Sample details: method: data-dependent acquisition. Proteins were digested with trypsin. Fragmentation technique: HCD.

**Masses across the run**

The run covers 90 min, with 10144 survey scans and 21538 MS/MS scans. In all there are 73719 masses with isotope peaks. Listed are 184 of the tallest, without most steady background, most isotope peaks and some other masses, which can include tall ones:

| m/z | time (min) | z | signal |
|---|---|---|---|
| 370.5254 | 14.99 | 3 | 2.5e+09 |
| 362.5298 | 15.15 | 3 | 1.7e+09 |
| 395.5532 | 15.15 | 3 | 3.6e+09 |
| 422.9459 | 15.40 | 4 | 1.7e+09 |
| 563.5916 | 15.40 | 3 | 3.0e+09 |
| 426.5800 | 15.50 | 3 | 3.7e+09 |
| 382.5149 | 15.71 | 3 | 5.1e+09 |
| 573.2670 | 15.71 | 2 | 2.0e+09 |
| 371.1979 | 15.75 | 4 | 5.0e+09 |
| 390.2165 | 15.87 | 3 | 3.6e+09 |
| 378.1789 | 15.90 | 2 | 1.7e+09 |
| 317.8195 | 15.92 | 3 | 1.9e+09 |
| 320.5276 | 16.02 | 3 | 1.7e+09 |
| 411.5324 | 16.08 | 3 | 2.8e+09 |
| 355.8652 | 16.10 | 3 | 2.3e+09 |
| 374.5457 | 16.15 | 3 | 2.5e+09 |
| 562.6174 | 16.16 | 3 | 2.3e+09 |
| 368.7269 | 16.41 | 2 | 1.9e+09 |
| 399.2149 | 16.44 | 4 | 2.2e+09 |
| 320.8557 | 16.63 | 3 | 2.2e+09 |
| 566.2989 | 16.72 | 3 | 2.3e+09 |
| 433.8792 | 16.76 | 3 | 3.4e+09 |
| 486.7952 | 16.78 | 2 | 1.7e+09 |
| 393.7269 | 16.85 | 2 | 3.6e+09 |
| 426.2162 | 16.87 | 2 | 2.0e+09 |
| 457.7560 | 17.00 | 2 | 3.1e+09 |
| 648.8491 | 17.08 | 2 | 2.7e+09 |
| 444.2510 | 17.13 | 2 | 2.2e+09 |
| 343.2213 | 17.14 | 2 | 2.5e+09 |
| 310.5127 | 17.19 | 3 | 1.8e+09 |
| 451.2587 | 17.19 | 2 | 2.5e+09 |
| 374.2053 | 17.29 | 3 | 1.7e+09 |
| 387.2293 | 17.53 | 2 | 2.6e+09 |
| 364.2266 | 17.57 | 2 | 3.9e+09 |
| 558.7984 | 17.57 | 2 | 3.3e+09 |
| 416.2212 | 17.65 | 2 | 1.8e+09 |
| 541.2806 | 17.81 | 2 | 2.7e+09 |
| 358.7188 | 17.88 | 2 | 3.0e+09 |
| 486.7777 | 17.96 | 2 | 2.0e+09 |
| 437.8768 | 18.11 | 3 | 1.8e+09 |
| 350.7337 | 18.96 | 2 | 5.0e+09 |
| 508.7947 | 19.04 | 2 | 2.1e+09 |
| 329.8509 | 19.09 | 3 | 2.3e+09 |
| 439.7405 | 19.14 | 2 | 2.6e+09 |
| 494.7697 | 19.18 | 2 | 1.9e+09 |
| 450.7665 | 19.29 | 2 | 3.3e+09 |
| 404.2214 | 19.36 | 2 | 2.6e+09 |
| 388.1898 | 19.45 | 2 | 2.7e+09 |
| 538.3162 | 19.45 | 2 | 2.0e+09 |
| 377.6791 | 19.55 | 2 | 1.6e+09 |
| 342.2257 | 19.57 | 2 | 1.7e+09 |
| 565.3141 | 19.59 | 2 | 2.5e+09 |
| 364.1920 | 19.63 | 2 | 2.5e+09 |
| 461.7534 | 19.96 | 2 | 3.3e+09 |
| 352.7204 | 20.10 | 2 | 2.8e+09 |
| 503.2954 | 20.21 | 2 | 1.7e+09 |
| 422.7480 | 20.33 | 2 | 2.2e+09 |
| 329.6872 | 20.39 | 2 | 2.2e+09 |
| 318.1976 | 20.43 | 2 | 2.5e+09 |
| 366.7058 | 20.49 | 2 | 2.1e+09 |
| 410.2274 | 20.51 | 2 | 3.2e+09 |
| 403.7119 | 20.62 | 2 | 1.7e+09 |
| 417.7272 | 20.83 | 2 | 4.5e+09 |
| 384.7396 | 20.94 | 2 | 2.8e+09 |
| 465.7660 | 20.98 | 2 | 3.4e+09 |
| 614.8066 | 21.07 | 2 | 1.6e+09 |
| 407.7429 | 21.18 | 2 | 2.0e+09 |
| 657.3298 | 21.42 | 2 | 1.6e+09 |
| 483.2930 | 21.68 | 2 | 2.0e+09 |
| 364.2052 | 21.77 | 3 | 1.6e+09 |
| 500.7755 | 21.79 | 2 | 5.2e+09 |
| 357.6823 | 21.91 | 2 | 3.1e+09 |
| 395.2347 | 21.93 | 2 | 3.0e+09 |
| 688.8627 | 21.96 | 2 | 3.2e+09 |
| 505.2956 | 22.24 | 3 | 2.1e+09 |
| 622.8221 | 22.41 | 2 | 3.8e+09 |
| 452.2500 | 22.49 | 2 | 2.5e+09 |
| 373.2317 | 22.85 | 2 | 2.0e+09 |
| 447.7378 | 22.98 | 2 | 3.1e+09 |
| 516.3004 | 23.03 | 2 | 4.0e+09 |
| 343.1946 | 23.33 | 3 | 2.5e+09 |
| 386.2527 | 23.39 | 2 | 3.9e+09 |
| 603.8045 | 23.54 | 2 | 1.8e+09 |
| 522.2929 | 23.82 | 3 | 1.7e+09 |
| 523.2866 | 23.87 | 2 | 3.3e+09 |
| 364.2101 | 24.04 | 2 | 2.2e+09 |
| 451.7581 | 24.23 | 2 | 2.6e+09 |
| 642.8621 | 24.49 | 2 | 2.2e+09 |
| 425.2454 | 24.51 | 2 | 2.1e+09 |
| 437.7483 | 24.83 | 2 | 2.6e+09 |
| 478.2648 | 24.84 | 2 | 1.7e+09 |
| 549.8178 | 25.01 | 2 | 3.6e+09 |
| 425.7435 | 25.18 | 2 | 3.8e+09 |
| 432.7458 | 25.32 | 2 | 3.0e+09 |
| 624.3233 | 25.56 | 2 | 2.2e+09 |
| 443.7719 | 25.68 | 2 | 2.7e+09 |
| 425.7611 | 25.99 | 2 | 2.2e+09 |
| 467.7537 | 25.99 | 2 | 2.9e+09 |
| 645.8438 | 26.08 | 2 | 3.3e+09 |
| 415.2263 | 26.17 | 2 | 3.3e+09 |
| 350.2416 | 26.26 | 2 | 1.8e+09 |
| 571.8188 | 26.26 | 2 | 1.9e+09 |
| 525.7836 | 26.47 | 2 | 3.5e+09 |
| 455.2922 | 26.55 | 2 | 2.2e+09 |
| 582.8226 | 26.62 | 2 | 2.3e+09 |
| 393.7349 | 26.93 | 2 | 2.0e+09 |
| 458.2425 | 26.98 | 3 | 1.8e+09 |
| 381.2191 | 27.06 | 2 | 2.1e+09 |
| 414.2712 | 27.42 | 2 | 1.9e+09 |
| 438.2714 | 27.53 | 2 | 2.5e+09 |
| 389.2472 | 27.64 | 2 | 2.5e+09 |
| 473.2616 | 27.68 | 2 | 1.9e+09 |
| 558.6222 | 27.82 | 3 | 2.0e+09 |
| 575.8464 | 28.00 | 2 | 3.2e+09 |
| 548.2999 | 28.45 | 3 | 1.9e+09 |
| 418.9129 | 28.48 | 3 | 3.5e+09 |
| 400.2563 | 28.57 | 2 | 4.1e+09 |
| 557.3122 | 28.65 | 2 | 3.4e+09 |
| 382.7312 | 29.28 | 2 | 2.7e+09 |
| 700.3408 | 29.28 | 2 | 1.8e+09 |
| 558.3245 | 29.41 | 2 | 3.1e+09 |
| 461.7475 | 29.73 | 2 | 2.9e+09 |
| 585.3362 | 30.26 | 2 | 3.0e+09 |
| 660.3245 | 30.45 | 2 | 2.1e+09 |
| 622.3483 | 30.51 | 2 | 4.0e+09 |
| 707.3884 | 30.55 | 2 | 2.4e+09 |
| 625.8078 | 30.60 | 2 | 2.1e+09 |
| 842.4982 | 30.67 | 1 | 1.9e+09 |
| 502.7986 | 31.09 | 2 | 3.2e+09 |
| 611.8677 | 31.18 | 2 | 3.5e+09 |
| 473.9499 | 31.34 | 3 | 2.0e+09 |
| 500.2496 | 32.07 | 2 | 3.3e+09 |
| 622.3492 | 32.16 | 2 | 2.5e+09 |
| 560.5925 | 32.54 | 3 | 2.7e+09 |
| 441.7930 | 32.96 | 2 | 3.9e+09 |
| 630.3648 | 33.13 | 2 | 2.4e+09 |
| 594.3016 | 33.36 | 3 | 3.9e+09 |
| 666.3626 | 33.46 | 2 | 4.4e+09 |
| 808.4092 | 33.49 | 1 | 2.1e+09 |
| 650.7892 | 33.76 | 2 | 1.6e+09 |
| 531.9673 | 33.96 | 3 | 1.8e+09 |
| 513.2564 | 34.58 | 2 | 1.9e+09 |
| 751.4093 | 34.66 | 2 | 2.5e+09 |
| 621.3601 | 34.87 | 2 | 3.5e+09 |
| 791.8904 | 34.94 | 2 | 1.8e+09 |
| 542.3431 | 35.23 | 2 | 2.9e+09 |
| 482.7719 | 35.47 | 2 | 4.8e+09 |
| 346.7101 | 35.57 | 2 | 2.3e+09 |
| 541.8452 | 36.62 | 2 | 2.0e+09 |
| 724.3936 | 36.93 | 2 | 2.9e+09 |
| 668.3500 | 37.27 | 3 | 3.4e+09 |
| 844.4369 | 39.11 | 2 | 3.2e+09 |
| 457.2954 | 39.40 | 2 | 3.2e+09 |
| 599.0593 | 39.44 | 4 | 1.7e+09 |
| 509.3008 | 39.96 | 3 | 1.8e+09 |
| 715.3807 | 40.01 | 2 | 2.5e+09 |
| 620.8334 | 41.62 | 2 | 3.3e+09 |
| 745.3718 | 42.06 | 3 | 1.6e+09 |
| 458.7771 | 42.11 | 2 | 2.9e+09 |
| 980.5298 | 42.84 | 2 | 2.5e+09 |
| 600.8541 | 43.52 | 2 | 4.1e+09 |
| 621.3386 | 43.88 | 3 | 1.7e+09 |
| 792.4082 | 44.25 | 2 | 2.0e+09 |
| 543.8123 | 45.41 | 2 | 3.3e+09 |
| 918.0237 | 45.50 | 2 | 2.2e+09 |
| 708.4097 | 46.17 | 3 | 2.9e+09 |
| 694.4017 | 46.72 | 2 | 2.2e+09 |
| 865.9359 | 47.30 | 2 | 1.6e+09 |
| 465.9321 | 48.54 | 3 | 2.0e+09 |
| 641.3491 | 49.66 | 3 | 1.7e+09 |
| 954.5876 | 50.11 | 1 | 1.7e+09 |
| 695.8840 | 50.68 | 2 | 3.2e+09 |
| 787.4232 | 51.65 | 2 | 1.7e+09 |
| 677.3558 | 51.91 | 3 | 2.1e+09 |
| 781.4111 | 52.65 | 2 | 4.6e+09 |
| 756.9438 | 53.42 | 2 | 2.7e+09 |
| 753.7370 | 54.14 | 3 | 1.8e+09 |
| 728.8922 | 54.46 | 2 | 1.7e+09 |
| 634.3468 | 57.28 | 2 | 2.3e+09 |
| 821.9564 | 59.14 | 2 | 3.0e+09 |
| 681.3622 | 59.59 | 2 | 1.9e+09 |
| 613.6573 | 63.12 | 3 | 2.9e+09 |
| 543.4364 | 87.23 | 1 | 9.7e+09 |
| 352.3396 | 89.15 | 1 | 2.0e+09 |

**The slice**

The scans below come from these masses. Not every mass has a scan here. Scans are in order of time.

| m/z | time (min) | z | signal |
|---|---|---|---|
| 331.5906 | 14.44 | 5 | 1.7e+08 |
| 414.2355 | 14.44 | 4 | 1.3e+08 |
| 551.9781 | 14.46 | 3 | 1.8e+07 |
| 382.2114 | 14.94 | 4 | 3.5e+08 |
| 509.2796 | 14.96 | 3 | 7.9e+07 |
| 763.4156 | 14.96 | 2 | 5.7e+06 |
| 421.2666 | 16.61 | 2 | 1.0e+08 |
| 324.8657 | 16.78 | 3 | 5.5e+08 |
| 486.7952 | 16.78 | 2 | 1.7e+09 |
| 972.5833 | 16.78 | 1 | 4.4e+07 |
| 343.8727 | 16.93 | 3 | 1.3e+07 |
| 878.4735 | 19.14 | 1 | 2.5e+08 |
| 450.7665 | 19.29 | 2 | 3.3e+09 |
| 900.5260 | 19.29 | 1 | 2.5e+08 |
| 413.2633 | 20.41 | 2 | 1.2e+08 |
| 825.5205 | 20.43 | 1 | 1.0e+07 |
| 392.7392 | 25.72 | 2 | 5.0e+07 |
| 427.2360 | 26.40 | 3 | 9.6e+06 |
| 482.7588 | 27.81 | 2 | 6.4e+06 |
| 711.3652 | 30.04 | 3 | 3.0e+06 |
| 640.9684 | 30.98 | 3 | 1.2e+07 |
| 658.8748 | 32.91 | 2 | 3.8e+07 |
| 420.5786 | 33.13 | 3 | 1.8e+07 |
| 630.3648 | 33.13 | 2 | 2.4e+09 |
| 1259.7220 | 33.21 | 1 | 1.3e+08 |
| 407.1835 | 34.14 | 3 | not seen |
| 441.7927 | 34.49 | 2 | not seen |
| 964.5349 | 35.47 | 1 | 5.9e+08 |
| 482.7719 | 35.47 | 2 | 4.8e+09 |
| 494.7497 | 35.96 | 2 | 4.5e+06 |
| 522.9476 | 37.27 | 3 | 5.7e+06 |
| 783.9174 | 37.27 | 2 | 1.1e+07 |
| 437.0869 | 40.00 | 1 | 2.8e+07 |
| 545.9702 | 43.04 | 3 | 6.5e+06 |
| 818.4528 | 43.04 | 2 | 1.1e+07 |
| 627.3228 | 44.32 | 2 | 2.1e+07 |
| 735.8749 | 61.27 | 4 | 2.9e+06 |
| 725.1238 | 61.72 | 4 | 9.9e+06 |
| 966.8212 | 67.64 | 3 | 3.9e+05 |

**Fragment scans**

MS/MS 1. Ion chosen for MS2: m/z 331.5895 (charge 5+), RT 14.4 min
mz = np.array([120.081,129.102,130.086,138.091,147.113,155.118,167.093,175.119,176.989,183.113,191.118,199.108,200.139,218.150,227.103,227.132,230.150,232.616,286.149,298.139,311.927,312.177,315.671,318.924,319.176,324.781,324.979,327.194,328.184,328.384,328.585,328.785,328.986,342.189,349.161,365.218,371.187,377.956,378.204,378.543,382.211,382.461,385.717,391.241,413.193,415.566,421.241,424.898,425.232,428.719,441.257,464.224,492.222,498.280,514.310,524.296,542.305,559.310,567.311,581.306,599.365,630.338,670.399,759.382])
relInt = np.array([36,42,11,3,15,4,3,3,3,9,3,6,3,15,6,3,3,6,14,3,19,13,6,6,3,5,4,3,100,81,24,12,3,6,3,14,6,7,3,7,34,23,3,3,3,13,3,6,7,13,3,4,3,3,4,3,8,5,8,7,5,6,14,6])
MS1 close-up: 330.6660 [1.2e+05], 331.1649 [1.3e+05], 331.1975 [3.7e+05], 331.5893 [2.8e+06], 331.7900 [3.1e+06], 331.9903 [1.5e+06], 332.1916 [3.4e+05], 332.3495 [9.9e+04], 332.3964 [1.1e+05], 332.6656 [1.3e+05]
Suggested sequence: KANRVTKPEAGHFAK - 99%
Annotation:
147.113	y1+
218.150	y2+
365.218	y3+
183.113	y3++
630.338	y6+
315.671	y6++
759.382	y7+
428.719	y8++
286.149	y8+++
200.139	b2+
670.399	b6+
129.102	y1-H2O+
130.086	y1-NH3+
371.187	y7-H2O++
227.132	b4-NH3++
327.194	b6-NH3++
391.241	b7-NH3++
328.184	parent-NH3^5
298.139	internal PEA
342.189	internal ANR
413.193	internal AGHF
441.257	internal ANRV
492.222	internal PEAGH
120.081	immonium F
328.384	parent-NH3^5 isotope
328.585	parent-NH3^5 2nd isotope
328.785	parent-NH3^5 3rd isotope

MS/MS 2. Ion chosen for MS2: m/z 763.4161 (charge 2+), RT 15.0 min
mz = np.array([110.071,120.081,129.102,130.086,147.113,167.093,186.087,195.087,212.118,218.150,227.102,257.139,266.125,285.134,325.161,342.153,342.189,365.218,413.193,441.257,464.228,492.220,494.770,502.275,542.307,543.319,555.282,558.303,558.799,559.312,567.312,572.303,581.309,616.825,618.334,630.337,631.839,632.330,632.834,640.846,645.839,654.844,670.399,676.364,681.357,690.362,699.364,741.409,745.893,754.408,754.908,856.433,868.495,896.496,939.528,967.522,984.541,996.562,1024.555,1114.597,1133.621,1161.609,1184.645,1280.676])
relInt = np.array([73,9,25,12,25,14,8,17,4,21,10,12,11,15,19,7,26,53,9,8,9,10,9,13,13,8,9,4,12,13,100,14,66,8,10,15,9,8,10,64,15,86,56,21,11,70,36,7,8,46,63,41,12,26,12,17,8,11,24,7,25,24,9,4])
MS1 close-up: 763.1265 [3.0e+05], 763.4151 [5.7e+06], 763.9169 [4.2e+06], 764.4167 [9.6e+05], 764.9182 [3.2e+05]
Against scan 1, the neutral mass is about 128.09 Da lighter. Shared peaks include that scan's y1+, y2+, y3+ and y6+. Moved by the same mass: scan 1's b6+ to 542.307 (b5+ here).
Suggested sequence: ANRVTKPEAGHFAK - 99%
Annotation:
147.113	y1+
218.150	y2+
365.218	y3+
502.275	y4+
630.337	y6+
856.433	y8+
1184.645	y11+
186.087	b2+
342.189	b3+
441.257	b4+
542.307	b5+
670.399	b6+
896.496	b8+
967.522	b9+
1024.555	b10+
1161.609	b11+
581.309	b11++
654.844	b12++
690.362	b13++
129.102	y1-H2O+
130.086	y1-NH3+
325.161	b3-NH3+
572.303	b11-H2O++
645.839	b12-H2O++
681.357	b13-H2O++
868.495	a8+
996.562	a10+
1133.621	a11+
754.408	parent-H2O++
754.908	parent-NH3++
167.093	internal GH-CO
195.087	internal GH
227.102	internal PE
257.139	internal HF-CO
266.125	internal AGH
285.134	internal HF
342.153	internal GHF
413.193	internal AGHF
492.220	internal PEAGH
110.071	immonium H
120.081	immonium F

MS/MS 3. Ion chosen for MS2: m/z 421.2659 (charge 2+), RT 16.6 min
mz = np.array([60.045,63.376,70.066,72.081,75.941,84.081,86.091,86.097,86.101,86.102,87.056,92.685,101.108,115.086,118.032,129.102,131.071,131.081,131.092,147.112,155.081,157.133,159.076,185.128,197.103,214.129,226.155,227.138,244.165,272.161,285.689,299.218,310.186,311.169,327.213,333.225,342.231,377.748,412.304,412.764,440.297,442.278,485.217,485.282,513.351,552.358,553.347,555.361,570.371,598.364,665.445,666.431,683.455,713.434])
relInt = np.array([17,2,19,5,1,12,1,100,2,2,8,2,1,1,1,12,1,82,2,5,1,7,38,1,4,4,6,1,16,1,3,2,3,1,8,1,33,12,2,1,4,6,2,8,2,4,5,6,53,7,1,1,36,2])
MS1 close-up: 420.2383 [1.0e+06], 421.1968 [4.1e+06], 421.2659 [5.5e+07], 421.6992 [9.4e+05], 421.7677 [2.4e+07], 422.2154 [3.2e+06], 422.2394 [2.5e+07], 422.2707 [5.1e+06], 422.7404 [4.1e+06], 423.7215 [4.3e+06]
Suggested sequence: SAIGRLPK - 99%
Annotation:
147.112	y1+
244.165	y2+
513.351	y4+
570.371	y5+
285.689	y5++
683.455	y6+
342.231	y6++
377.748	y7++
159.076	b2+
272.161	b3+
485.282	b5+
598.364	b6+
129.102	y1-H2O+
226.155	y2-H2O+
227.138	y2-NH3+
553.347	y5-NH3+
666.431	y6-NH3+
311.169	b4-H2O+
60.045	a1+
131.081	a2+
157.133	internal AI-CO
185.128	internal AI
214.129	internal GR
327.213	internal IGR
440.297	internal IGRL
70.066	immonium P
84.081	immonium K-NH3
86.097	immonium L/I
101.108	immonium K

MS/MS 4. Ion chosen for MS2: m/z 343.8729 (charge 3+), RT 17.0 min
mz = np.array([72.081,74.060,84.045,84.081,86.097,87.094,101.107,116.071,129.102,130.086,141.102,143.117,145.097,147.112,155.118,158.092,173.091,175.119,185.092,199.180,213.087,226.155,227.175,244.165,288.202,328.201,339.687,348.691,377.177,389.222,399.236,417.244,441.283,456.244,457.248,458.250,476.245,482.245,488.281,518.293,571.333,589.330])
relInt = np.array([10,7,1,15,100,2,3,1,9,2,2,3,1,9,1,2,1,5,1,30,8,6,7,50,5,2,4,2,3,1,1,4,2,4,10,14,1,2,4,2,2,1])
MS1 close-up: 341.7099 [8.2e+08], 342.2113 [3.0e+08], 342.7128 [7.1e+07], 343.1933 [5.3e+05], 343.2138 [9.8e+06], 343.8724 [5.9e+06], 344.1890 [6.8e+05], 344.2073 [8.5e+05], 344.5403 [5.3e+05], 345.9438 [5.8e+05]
Suggested sequence: K(cam)AAITAEIR - 15% or (cam)-KAAITAEIR - 10%
The fragments leave the site open.
Annotation for the first candidate:
175.119	y1+
288.202	y2+
417.244	y3+
488.281	y4+
589.330	y5+
328.201	b3+
441.283	b4+
158.092	y1-NH3+
399.236	y3-H2O+
74.060	immonium T
84.045	immonium E-H2O
86.097	immonium L/I

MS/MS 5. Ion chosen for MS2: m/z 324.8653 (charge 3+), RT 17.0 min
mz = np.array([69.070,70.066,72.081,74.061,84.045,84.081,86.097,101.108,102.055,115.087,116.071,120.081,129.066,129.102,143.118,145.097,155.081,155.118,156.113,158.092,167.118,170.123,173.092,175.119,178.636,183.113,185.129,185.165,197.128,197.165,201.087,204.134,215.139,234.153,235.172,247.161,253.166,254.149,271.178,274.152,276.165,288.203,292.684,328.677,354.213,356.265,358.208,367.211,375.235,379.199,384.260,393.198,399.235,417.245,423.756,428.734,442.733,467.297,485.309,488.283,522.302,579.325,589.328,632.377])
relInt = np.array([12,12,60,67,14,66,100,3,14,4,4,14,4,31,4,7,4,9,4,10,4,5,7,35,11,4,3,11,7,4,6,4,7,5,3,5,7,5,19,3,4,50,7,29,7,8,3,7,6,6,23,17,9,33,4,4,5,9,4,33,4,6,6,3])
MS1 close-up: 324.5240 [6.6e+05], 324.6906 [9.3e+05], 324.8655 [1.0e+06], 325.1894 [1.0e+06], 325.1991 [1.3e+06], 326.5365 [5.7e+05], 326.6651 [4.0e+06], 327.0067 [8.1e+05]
Suggested sequence: KAAITAEIR - 99%
Annotation:
175.119	y1+
288.203	y2+
417.245	y3+
488.283	y4+
589.328	y5+
271.178	b3+
384.260	b4+
485.309	b5+
158.092	y1-NH3+
399.235	y3-H2O+
183.113	b2-NH3+
253.166	b3-H2O+
254.149	b3-NH3+
467.297	b5-H2O+
234.153	b5-H2O++
101.108	a1+
356.265	a4+
145.097	internal TA-CO
155.081	internal TA-H2O
173.092	internal TA
185.129	internal AI
197.128	internal IT-H2O
201.087	internal AE
215.139	internal IT
74.061	immonium T
84.045	immonium E-H2O
84.081	immonium K-NH3
86.097	immonium L/I
102.055	immonium E

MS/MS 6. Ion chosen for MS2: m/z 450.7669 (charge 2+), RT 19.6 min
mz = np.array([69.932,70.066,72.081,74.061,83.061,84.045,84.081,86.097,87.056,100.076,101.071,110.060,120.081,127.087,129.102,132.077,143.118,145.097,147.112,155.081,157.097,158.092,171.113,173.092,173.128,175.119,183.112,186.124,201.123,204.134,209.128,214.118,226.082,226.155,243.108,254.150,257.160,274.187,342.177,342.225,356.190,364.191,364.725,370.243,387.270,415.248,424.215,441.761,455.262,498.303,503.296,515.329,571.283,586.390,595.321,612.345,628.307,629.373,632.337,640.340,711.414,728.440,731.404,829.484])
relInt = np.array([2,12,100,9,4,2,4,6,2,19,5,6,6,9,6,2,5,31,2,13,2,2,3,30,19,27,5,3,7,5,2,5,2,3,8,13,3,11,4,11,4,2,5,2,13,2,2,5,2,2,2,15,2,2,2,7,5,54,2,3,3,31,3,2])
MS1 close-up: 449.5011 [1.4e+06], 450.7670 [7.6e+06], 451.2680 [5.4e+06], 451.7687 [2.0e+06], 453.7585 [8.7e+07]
Suggested sequence: ATVNQLVR - 99%
Annotation:
175.119	y1+
274.187	y2+
387.270	y3+
515.329	y4+
629.373	y5+
728.440	y6+
364.725	y6++
829.484	y7+
415.248	y7++
173.092	b2+
158.092	y1-NH3+
257.160	y2-NH3+
370.243	y3-NH3+
498.303	y4-NH3+
612.345	y5-NH3+
711.414	y6-NH3+
155.081	b2-H2O+
254.150	b3-H2O+
145.097	a2+
441.761	parent-H2O++
173.128	internal TV-CO
183.112	internal TV-H2O
186.124	internal VN-CO
201.123	internal TV
214.118	internal VN
243.108	internal NQ
342.177	internal VNQ
356.190	internal NQL
455.262	internal VNQL
72.081	immonium V
74.061	immonium T
84.045	immonium Q-NH3
86.097	immonium L/I
87.056	immonium N
101.071	immonium Q

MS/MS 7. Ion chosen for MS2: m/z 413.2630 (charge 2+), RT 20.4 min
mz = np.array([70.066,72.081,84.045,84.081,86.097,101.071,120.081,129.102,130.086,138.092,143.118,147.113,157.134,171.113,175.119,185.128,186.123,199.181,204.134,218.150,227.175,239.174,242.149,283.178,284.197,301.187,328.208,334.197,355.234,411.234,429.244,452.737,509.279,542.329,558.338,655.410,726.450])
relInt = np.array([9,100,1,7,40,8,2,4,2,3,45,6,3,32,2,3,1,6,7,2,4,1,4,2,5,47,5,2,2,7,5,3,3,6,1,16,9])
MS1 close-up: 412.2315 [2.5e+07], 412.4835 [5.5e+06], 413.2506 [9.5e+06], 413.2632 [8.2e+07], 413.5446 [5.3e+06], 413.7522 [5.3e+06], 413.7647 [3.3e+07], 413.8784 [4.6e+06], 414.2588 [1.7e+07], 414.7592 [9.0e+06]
Suggested sequence: VALIQPGK - 99%
Annotation:
147.113	y1+
204.134	y2+
301.187	y3+
429.244	y4+
542.329	y5+
655.410	y6+
328.208	y6++
726.450	y7+
171.113	b2+
284.197	b3+
129.102	y1-H2O+
130.086	y1-NH3+
186.123	y2-H2O+
283.178	y3-H2O+
411.234	y4-H2O+
143.118	a2+
157.134	internal AL-CO
185.128	internal AL
199.181	internal LI-CO
227.175	internal LI
242.149	internal IQ
355.234	internal LIQ
70.066	immonium P
72.081	immonium V
84.045	immonium Q-NH3
84.081	immonium K-NH3
86.097	immonium L/I
101.071	immonium Q

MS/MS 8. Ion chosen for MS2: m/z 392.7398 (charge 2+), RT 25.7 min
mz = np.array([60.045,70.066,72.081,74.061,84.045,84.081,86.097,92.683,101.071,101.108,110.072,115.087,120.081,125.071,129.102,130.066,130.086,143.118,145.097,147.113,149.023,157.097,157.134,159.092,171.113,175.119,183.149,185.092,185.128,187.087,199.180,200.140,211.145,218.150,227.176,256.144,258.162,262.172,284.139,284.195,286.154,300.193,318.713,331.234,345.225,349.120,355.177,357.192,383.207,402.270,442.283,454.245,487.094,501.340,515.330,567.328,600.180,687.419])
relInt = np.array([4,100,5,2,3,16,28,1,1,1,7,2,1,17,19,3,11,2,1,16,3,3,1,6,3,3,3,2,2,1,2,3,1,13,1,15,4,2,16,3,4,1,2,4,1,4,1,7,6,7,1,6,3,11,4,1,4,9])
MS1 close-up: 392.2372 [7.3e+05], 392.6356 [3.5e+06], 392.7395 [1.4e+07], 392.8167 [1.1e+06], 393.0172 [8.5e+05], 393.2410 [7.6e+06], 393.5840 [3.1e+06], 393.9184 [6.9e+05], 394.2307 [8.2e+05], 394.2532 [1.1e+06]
Suggested sequence: PWVAIAK - 99%
Annotation:
147.113	y1+
218.150	y2+
331.234	y3+
402.270	y4+
501.340	y5+
687.419	y6+
284.139	b2+
383.207	b3+
454.245	b4+
567.328	b5+
129.102	y1-H2O+
130.086	y1-NH3+
200.140	y2-H2O+
256.144	a2+
143.118	internal VA-CO
157.134	internal AI-CO
171.113	internal VA
185.128	internal AI
258.162	internal WV-CO
284.195	internal VAI
286.154	internal WV
357.192	internal WVA
70.066	immonium P
72.081	immonium V
84.081	immonium K-NH3
86.097	immonium L/I
101.108	immonium K
159.092	immonium W

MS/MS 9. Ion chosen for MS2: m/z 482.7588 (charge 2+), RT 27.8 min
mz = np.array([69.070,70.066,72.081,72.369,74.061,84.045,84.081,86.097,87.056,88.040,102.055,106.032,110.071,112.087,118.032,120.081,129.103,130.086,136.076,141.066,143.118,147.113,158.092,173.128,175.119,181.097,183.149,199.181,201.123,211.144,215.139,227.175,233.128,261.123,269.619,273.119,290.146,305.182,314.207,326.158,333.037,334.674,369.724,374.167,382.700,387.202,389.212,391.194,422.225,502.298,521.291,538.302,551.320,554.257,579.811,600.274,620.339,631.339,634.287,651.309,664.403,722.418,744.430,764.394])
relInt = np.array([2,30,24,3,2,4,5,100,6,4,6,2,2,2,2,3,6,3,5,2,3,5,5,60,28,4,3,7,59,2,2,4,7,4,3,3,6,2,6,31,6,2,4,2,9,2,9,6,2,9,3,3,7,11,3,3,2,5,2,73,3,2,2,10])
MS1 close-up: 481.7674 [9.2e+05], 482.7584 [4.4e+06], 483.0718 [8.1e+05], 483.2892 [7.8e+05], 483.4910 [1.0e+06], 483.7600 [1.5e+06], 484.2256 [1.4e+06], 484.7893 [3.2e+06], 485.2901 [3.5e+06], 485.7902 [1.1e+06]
Suggested sequence: SLLPYTDR - 99%
Annotation:
175.119	y1+
290.146	y2+
391.194	y3+
554.257	y4+
651.309	y5+
326.158	y5++
764.394	y6+
382.700	y6++
201.123	b2+
314.207	b3+
158.092	y1-NH3+
273.119	y2-NH3+
374.167	y3-NH3+
634.287	y5-NH3+
173.128	a2+
183.149	internal LP-CO
199.181	internal LL-CO
211.144	internal LP
227.175	internal LL
233.128	internal PY-CO
261.123	internal PY
70.066	immonium P
74.061	immonium T
86.097	immonium L/I
88.040	immonium D
112.087	immonium R-NH3
136.076	immonium Y

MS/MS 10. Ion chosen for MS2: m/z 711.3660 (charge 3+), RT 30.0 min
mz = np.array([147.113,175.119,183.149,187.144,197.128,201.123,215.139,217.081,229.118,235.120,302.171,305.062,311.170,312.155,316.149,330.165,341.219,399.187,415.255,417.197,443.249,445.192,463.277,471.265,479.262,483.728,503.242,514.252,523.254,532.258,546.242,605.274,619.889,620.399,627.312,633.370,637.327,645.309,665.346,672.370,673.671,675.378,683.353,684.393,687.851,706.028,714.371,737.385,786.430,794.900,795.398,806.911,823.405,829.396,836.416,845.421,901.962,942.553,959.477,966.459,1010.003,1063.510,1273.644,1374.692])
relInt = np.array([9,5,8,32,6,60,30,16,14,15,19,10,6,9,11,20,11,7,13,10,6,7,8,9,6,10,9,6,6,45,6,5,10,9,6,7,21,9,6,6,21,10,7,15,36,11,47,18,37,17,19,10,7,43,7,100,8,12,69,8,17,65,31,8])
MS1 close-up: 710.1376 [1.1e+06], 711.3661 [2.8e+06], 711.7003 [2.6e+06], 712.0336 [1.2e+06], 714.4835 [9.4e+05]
Suggested sequence: ISELSEWQIDTLRDEVAK - 40%
Annotation:
147.113	y1+
737.385	y12++
901.962	y15++
1010.003	y17++
673.671	y17+++
201.123	b2+
330.165	b3+
443.249	b4+
836.416	y14-H2O++
312.155	b3-H2O+
302.171	a3+
415.255	a4+
417.197	internal SELS

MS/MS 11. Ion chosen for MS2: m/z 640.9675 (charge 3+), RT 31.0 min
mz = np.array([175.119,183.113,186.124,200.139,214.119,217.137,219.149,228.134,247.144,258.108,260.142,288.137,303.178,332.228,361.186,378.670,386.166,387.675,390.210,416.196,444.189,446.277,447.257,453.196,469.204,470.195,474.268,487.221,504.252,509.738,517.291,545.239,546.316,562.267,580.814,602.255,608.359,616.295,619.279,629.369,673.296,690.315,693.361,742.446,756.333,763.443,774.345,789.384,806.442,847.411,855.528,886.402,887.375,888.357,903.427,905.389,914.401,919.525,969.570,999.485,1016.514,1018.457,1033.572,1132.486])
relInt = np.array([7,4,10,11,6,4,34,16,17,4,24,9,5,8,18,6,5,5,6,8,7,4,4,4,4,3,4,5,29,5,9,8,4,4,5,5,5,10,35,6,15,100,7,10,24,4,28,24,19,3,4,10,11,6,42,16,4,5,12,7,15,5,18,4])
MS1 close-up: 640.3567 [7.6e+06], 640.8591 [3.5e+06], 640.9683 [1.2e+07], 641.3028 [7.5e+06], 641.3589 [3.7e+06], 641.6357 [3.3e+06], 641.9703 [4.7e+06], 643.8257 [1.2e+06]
Suggested sequence: (carb)-MIQEQTMLNVADNSGAR - 55%
Annotation:
175.119	y1+
303.178	y3+
390.210	y4+
504.252	y5+
619.279	y6+
690.315	y7+
789.384	y8+
903.427	y9+
1016.514	y10+
288.137	b2+
416.196	b3+
545.239	b4+
673.296	b5+
774.345	b6+
905.389	b7+
487.221	y5-NH3+
602.255	y6-NH3+
886.402	y9-NH3+
999.485	y10-NH3+
616.295	y12-NH3++
756.333	b6-H2O+
887.375	b7-H2O+
888.357	b7-NH3+
260.142	a2+
186.124	internal NV-CO
200.139	internal LN-CO
214.119	internal NV
228.134	internal LN
258.108	internal QE
386.166	internal QEQ

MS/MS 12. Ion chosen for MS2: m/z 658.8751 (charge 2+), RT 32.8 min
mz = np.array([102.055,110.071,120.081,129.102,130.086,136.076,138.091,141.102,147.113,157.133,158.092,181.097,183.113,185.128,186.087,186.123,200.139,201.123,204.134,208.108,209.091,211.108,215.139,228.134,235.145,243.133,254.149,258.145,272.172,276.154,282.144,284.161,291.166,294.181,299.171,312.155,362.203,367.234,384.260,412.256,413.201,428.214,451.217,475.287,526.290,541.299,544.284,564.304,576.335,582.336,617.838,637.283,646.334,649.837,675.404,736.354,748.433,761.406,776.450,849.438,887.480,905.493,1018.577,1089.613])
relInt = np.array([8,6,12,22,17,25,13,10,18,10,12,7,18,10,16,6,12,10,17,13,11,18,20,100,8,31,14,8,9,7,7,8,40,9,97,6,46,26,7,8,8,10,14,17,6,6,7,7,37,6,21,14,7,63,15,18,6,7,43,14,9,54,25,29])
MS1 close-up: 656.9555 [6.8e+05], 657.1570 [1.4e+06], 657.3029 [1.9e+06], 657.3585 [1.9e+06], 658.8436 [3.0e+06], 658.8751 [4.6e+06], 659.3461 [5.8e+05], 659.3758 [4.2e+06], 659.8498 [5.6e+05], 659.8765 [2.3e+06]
Suggested sequence: unassigned

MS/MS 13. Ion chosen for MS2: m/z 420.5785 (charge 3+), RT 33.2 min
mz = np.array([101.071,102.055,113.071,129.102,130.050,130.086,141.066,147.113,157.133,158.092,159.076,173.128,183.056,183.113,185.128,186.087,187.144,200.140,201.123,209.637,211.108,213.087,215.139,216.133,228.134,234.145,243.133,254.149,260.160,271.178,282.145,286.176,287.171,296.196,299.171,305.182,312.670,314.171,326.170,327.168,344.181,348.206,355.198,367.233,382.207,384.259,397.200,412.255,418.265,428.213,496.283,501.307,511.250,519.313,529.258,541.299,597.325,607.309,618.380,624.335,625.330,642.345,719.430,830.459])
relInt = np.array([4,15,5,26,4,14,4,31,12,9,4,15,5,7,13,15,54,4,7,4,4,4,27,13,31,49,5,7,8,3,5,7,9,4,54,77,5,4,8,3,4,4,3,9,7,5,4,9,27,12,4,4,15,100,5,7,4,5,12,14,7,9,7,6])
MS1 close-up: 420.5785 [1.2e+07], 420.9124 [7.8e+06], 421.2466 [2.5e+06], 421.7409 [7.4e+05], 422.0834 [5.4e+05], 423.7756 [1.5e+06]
Suggested sequence: INALETVTIASK - 99%
Annotation:
147.113	y1+
234.145	y2+
305.182	y3+
418.265	y4+
209.637	y4++
519.313	y5+
260.160	y5++
618.380	y6+
719.430	y7+
228.134	b2+
299.171	b3+
412.255	b4+
541.299	b5+
642.345	b6+
129.102	y1-H2O+
130.086	y1-NH3+
216.133	y2-H2O+
287.171	y3-H2O+
201.123	y4-NH3++
501.307	y5-H2O+
830.459	y8-H2O+
211.108	b2-NH3+
282.145	b3-NH3+
624.335	b6-H2O+
200.140	a2+
271.178	a3+
384.259	a4+
141.066	internal AS-H2O
157.133	internal AL-CO
158.092	internal NA-CO
159.076	internal AS
185.128	internal AL
186.087	internal NA
187.144	internal TI-CO
215.139	internal TI
243.133	internal LE
286.176	internal TIA
314.171	internal ALE
326.170	internal LET-H2O
344.181	internal LET
428.213	internal NALE
102.055	immonium E

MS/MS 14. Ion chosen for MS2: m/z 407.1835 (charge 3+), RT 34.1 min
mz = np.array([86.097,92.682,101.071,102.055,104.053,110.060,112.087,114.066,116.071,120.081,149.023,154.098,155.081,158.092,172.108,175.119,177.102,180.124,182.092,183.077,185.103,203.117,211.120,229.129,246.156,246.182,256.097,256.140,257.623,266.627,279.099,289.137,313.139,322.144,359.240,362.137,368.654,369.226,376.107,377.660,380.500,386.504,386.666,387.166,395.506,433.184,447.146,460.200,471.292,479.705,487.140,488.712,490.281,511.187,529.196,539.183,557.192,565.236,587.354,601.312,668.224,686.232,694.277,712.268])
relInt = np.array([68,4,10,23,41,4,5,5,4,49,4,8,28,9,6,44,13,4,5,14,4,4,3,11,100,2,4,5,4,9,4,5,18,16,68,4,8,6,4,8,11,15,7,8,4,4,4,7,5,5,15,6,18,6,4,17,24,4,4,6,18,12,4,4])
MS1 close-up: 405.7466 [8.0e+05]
Suggested sequence: QATFEEMIAR plus an aluminium ion in place of three protons (+23.958 Da), site not determined - 90%
Annotation:
175.119	y1+
246.156	y2+
359.240	y3+
180.124	y3++
490.281	y4+
322.144	y5++
386.666	y6++
460.200	y7++
158.092	y1-NH3+
229.129	y2-NH3+
313.139	y5-H2O++
377.660	y6-H2O++
182.092	b2-H2O+
183.077	b2-NH3+
101.071	a1+
172.108	a2+
86.097	immonium L/I
102.055	immonium E
104.053	immonium M
112.087	immonium R-NH3
120.081	immonium F

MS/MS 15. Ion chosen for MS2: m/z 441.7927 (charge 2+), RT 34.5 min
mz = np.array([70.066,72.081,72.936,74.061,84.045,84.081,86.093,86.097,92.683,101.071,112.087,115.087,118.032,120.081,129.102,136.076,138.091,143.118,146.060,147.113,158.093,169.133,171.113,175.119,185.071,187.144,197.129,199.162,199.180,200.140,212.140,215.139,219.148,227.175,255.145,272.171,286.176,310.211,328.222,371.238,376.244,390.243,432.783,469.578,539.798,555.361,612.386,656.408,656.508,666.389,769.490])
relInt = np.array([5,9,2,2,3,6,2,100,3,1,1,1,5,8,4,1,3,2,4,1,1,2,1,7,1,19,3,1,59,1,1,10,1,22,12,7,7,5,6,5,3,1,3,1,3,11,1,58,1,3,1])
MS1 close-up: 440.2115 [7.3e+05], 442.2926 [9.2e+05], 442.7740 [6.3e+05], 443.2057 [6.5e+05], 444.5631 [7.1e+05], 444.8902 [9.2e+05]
Suggested sequence: LITIAVPR - 85%
Annotation:
175.119	y1+
272.171	y2+
371.238	y3+
555.361	y5+
656.408	y6+
769.490	y7+
227.175	b2+
328.222	b3+
158.093	y1-NH3+
255.145	y2-NH3+
376.244	y7-H2O++
310.211	b3-H2O+
199.180	a2+
432.783	parent-H2O++
143.118	internal AV-CO
169.133	internal VP-CO
171.113	internal AV
187.144	internal IT-CO
197.129	internal VP
215.139	internal IT
286.176	internal TIA
70.066	immonium P
72.081	immonium V
74.061	immonium T
86.097	immonium L/I
112.087	immonium R-NH3

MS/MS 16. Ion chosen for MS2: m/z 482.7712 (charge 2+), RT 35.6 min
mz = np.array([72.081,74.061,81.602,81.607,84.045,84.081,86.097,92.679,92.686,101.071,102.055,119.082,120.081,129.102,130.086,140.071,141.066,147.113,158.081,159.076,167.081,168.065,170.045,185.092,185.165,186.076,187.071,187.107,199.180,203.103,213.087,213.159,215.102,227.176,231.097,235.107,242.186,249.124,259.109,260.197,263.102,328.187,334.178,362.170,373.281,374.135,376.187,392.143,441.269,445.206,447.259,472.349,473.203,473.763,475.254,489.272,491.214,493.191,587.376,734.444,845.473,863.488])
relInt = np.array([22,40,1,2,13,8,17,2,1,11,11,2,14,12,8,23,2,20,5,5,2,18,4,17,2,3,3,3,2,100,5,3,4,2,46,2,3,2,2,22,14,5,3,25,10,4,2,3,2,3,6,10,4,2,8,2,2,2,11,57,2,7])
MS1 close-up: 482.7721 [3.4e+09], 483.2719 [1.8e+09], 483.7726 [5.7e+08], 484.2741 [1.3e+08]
Suggested sequence: TEFDVILK - 99%
Annotation:
147.113	y1+
260.197	y2+
373.281	y3+
472.349	y4+
587.376	y5+
734.444	y6+
863.488	y7+
231.097	b2+
493.191	b4+
129.102	y1-H2O+
130.086	y1-NH3+
242.186	y2-H2O+
845.473	y7-H2O+
213.087	b2-H2O+
74.061	a1+
203.103	a2+
473.763	parent-H2O++
185.165	internal VI-CO
187.107	internal DV-CO
199.180	internal IL-CO
213.159	internal VI
215.102	internal DV
227.176	internal IL
235.107	internal FD-CO
263.102	internal FD
328.187	internal DVI
362.170	internal FDV
374.135	internal EFD-H2O
392.143	internal EFD
441.269	internal DVIL
475.254	internal FDVI
491.214	internal EFDV
72.081	immonium V
84.045	immonium E-H2O
84.081	immonium K-NH3
86.097	immonium L/I
102.055	immonium E
120.081	immonium F

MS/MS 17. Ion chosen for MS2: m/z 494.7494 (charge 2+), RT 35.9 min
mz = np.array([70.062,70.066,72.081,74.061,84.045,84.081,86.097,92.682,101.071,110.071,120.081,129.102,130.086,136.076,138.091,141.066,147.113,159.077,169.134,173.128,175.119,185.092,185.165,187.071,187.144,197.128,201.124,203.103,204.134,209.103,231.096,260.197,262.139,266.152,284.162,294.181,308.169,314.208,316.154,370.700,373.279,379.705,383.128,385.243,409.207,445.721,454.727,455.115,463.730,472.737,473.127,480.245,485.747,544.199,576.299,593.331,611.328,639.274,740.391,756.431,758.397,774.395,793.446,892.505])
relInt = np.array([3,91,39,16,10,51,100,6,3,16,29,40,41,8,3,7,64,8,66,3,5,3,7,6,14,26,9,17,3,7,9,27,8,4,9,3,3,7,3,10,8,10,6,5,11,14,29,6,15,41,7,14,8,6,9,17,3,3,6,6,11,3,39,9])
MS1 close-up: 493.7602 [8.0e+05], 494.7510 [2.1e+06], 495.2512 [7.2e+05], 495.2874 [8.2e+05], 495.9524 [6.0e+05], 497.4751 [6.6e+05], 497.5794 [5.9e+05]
Compared with scan 16, this peptide measures about 23.96 Da heavier. Recurring here: that scan's b2+, y1+, y2+ and y3+. Shifted by that mass: scan 16's y5+ to 611.328, y6+ to 758.397.
Suggested sequence: TEFDVILK with an aluminium ion in place of three protons (+23.958 Da) (unlocalised) - 90%
Annotation:
147.113	y1+
260.197	y2+
373.279	y3+
611.328	y5+
758.397	y6+
379.705	y6++
231.096	b2+
129.102	y1-H2O+
130.086	y1-NH3+
593.331	y5-H2O+
740.391	y6-H2O+
370.700	y6-H2O++
74.061	a1+
203.103	a2+
485.747	parent-H2O++
72.081	immonium V
84.045	immonium E-H2O
84.081	immonium K-NH3
86.097	immonium L/I
120.081	immonium F

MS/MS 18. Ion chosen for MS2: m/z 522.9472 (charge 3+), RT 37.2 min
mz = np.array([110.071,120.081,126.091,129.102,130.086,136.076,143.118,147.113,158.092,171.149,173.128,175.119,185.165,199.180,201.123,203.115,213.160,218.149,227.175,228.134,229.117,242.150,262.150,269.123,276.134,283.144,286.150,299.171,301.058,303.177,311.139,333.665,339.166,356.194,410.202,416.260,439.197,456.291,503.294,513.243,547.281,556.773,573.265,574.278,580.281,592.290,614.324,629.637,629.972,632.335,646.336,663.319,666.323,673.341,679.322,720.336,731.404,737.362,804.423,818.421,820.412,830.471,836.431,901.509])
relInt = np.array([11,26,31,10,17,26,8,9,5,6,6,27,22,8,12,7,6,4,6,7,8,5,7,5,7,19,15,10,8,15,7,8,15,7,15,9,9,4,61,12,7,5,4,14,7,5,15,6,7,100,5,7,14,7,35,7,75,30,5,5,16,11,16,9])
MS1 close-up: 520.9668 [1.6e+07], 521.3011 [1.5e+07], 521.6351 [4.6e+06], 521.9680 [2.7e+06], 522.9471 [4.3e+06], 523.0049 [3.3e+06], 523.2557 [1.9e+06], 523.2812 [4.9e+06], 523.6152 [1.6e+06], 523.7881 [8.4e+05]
Suggested sequence: YFQGK(ac)AVVESIQR - 90%
Annotation:
175.119	y1+
303.177	y2+
416.260	y3+
503.294	y4+
632.335	y5+
731.404	y6+
830.471	y7+
901.509	y8+
311.139	b2+
439.197	b3+
666.323	b5+
333.665	b5++
737.362	b6+
836.431	b7+
158.092	y1-NH3+
286.150	y2-NH3+
614.324	y5-H2O+
720.336	b6-NH3+
818.421	b7-H2O+
410.202	b7-NH3++
283.144	a2+
173.128	internal SI-CO
201.123	internal SI
228.134	internal GK(ac)
229.117	internal VE
242.150	internal K(ac)A
276.134	internal FQ
299.171	internal GK(ac)A
356.194	internal QGK(ac)
120.081	immonium F
126.091	immonium K(ac)-NH3
136.076	immonium Y
143.118	immonium K(ac)

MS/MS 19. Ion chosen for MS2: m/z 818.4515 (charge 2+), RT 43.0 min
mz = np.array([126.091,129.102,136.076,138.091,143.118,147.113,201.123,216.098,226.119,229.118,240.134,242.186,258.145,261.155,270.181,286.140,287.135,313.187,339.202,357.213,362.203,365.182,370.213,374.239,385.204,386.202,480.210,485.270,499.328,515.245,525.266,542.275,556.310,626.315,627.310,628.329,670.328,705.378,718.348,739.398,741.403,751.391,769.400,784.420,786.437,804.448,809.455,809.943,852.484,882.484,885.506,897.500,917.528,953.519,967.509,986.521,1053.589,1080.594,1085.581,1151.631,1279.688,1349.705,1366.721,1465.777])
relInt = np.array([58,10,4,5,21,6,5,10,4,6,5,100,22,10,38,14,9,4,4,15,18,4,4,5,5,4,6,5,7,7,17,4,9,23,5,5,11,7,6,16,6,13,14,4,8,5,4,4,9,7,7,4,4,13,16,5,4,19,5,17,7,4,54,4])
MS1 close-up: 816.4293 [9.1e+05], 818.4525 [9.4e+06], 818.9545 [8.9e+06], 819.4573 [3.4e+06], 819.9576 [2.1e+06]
Suggested sequence: K(ac)VSQALDILTYTNK - 90%
Annotation:
147.113	y1+
261.155	y2+
362.203	y3+
525.266	y4+
626.315	y5+
739.398	y6+
852.484	y7+
967.509	y8+
1080.594	y9+
1151.631	y10+
1279.688	y11+
1366.721	y12+
1465.777	y13+
270.181	b2+
357.213	b3+
485.270	b4+
556.310	b5+
784.420	b7+
897.500	b8+
129.102	y1-H2O+
1349.705	y12-NH3+
339.202	b3-H2O+
143.118	a1+
242.186	a2+
809.943	parent-NH3++
201.123	internal LD-CO
216.098	internal SQ
229.118	internal LD
287.135	internal SQA
313.187	internal QAL
386.202	internal VSQA
480.210	internal TYTN
126.091	immonium K(ac)-NH3
136.076	immonium Y

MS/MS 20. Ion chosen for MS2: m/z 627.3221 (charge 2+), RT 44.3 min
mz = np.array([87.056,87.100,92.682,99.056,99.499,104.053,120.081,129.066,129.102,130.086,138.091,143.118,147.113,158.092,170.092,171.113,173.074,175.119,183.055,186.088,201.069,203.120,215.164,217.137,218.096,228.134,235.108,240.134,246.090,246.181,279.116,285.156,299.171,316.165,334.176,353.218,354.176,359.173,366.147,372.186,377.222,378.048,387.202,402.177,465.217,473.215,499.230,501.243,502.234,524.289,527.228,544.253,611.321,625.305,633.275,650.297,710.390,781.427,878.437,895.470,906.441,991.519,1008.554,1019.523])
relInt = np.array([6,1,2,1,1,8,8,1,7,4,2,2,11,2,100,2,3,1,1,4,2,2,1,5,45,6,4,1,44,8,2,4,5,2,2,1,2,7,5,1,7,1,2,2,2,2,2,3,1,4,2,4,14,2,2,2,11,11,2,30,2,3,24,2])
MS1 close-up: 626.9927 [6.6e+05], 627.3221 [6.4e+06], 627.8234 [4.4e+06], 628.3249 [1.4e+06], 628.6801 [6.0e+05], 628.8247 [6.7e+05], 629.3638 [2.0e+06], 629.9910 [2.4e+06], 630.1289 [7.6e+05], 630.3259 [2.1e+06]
Suggested sequence: (cam)-GMINAVSFMVK - 55% or GM(cam)INAVSFMVK - 20%
The fragments leave the site open.
Annotation for the first candidate:
147.113	y1+
246.181	y2+
377.222	y3+
524.289	y4+
611.321	y5+
710.390	y6+
781.427	y7+
895.470	y8+
1008.554	y9+
246.090	b2+
359.173	b3+
473.215	b4+
544.253	b5+
129.102	y1-H2O+
130.086	y1-NH3+
878.437	y8-NH3+
991.519	y9-NH3+
527.228	b5-NH3+
87.056	a1+
218.096	a2+
143.118	internal AV-CO
158.092	internal NA-CO
171.113	internal AV
186.088	internal NA
228.134	internal IN
235.108	internal SF
279.116	internal FM
285.156	internal NAV
299.171	internal INA
316.165	internal VSF-H2O
334.176	internal VSF
366.147	internal SFM
372.186	internal NAVS
465.217	internal VSFM
104.053	immonium M
120.081	immonium F

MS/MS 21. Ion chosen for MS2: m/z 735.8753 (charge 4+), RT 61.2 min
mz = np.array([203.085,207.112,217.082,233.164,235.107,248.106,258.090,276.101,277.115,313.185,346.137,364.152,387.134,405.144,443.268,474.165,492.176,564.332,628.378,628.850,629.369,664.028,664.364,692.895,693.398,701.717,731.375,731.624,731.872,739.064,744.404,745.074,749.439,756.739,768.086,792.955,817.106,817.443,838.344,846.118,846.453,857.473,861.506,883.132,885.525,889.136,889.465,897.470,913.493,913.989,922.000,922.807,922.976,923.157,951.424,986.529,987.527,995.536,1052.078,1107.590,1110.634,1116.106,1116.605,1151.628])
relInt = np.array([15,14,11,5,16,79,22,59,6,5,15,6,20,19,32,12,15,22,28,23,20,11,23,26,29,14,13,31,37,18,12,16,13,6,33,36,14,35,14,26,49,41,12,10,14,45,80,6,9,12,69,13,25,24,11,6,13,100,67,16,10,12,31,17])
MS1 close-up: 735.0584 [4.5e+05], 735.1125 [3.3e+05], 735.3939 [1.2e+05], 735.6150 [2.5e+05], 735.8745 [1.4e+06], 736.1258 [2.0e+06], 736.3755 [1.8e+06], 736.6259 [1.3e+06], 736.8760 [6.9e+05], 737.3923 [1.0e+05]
Suggested sequence: (carb)-MTESFAQLFEESLKEIETRPGSIVR - 75%
Annotation:
628.378	y6+
885.525	y8+
443.268	y8++
564.332	y10++
628.850	y11++
692.895	y12++
749.439	y13++
792.955	y14++
857.473	y15++
922.000	y16++
995.536	y17++
664.028	y17+++
1052.078	y18++
701.717	y18+++
1116.106	y19++
744.404	y19+++
1151.628	y20++
768.086	y20+++
817.106	y21+++
846.118	y22+++
889.136	y23+++
276.101	b2+
405.144	b3+
492.176	b4+
838.344	b7+
951.424	b8+
922.807	b24+++
1110.634	y10-NH3+
913.493	y16-NH3++
986.529	y17-H2O++
1107.590	y19-NH3++
258.090	b2-H2O+
387.134	b3-H2O+
474.165	b4-H2O+
248.106	a2+
731.375	parent-H2O++++
731.624	parent-NH3++++
207.112	internal SF-CO
217.082	internal ES
235.107	internal SF
313.185	internal AQL
346.137	internal ESF-H2O
364.152	internal ESF
664.364	y17+++ isotope
693.398	y12++ isotope
731.872	parent-NH3++++ isotope
817.443	y21+++ isotope
846.453	y22+++ isotope
889.465	y23+++ isotope
913.989	y16-NH3++ isotope
1116.605	y19++ isotope

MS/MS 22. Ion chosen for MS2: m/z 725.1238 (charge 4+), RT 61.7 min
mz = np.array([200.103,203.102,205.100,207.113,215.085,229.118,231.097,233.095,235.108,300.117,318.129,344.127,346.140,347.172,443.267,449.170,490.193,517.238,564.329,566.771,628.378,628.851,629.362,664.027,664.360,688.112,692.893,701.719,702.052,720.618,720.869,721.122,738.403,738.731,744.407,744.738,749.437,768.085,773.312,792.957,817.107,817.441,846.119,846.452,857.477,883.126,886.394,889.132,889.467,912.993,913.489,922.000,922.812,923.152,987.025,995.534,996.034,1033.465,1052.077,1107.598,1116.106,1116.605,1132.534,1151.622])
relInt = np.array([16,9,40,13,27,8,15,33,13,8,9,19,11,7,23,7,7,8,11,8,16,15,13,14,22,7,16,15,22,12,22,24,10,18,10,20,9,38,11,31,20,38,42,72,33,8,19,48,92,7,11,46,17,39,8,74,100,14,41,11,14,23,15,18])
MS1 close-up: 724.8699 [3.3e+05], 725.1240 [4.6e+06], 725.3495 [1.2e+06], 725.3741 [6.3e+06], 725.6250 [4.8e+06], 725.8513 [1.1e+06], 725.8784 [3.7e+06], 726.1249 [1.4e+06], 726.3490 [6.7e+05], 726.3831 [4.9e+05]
Suggested sequence: MTESFAQLFEESLKEIETRPGSIVR - 99%
Annotation:
628.378	y6+
443.267	y8++
564.329	y10++
628.851	y11++
692.893	y12++
749.437	y13++
792.957	y14++
857.477	y15++
922.000	y16++
995.534	y17++
664.027	y17+++
1052.077	y18++
701.719	y18+++
1116.106	y19++
744.407	y19+++
1151.622	y20++
768.085	y20+++
817.107	y21+++
846.119	y22+++
889.132	y23+++
922.812	y24+++
233.095	b2+
449.170	b4+
912.993	y16-H2O++
913.489	y16-NH3++
987.025	y17-NH3++
1107.598	y19-NH3++
215.085	b2-H2O+
344.127	b3-H2O+
205.100	a2+
720.618	parent-H2O++++
720.869	parent-NH3++++
200.103	internal AQ
203.102	internal TE-CO
207.113	internal SF-CO
231.097	internal TE
235.108	internal SF
300.117	internal TES-H2O
318.129	internal TES
347.172	internal FAQ
664.360	y17+++ isotope
702.052	y18+++ isotope
721.122	parent-NH3++++ isotope
744.738	y19+++ isotope
817.441	y21+++ isotope
846.452	y22+++ isotope
889.467	y23+++ isotope
923.152	y24+++ isotope
996.034	y17++ isotope
1116.605	y19++ isotope

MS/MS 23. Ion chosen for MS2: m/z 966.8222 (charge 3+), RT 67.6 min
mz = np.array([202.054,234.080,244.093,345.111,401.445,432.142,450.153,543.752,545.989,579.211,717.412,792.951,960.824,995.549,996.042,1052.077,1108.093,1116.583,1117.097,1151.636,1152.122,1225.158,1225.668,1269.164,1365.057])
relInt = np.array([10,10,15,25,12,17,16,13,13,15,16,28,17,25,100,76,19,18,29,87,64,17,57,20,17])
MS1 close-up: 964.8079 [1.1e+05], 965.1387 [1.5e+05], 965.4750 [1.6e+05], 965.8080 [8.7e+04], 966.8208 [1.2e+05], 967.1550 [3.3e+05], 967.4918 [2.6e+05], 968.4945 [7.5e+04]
Suggested sequence: no confident match

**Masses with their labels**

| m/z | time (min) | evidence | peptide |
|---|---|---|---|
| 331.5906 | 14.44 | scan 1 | KANRVTKPEAGHFAK |
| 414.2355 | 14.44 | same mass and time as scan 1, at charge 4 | KANRVTKPEAGHFAK |
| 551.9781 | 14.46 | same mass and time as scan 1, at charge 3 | KANRVTKPEAGHFAK |
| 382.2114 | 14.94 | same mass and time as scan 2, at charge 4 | ANRVTKPEAGHFAK |
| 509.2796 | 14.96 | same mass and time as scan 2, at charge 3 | ANRVTKPEAGHFAK |
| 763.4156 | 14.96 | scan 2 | ANRVTKPEAGHFAK |
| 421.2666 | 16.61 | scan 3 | SAIGRLPK |
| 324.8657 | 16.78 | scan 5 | KAAITAEIR |
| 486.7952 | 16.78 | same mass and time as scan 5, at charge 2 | KAAITAEIR |
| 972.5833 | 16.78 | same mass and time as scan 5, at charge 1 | KAAITAEIR |
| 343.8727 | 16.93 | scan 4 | K(cam)AAITAEIR (only a guess) |
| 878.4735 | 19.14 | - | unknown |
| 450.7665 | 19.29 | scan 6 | ATVNQLVR |
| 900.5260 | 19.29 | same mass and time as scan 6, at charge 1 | ATVNQLVR |
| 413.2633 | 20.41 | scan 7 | VALIQPGK |
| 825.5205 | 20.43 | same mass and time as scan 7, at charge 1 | VALIQPGK |
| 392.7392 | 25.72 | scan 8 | PWVAIAK |
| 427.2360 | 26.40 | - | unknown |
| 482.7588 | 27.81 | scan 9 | SLLPYTDR |
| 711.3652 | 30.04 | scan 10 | ISELSEWQIDTLRDEVAK (only a guess) |
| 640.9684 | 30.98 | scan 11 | (carb)-MIQEQTMLNVADNSGAR (uncertain) |
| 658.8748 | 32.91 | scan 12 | unknown |
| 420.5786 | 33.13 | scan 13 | INALETVTIASK |
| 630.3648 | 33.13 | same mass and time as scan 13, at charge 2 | INALETVTIASK |
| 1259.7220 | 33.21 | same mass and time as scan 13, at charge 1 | INALETVTIASK |
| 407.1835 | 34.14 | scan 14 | QATFEEMIAR with an aluminium ion in place of three protons (+23.958 Da) (unlocalised) |
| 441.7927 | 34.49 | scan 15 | LITIAVPR |
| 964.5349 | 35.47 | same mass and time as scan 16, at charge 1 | TEFDVILK |
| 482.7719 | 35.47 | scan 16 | TEFDVILK |
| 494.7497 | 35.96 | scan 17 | TEFDVILK + an aluminium ion in place of three protons (+23.958 Da) (site open) |
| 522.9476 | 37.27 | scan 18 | YFQGK(ac)AVVESIQR |
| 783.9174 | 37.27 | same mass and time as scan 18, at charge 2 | YFQGK(ac)AVVESIQR |
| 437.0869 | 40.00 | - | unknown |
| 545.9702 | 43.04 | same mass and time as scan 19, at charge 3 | K(ac)VSQALDILTYTNK |
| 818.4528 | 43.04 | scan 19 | K(ac)VSQALDILTYTNK |
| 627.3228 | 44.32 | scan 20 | (cam)-GMINAVSFMVK (uncertain) |
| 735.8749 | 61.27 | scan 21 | (carb)-MTESFAQLFEESLKEIETRPGSIVR (uncertain) |
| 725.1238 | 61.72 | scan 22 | MTESFAQLFEESLKEIETRPGSIVR |
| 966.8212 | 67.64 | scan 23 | unknown |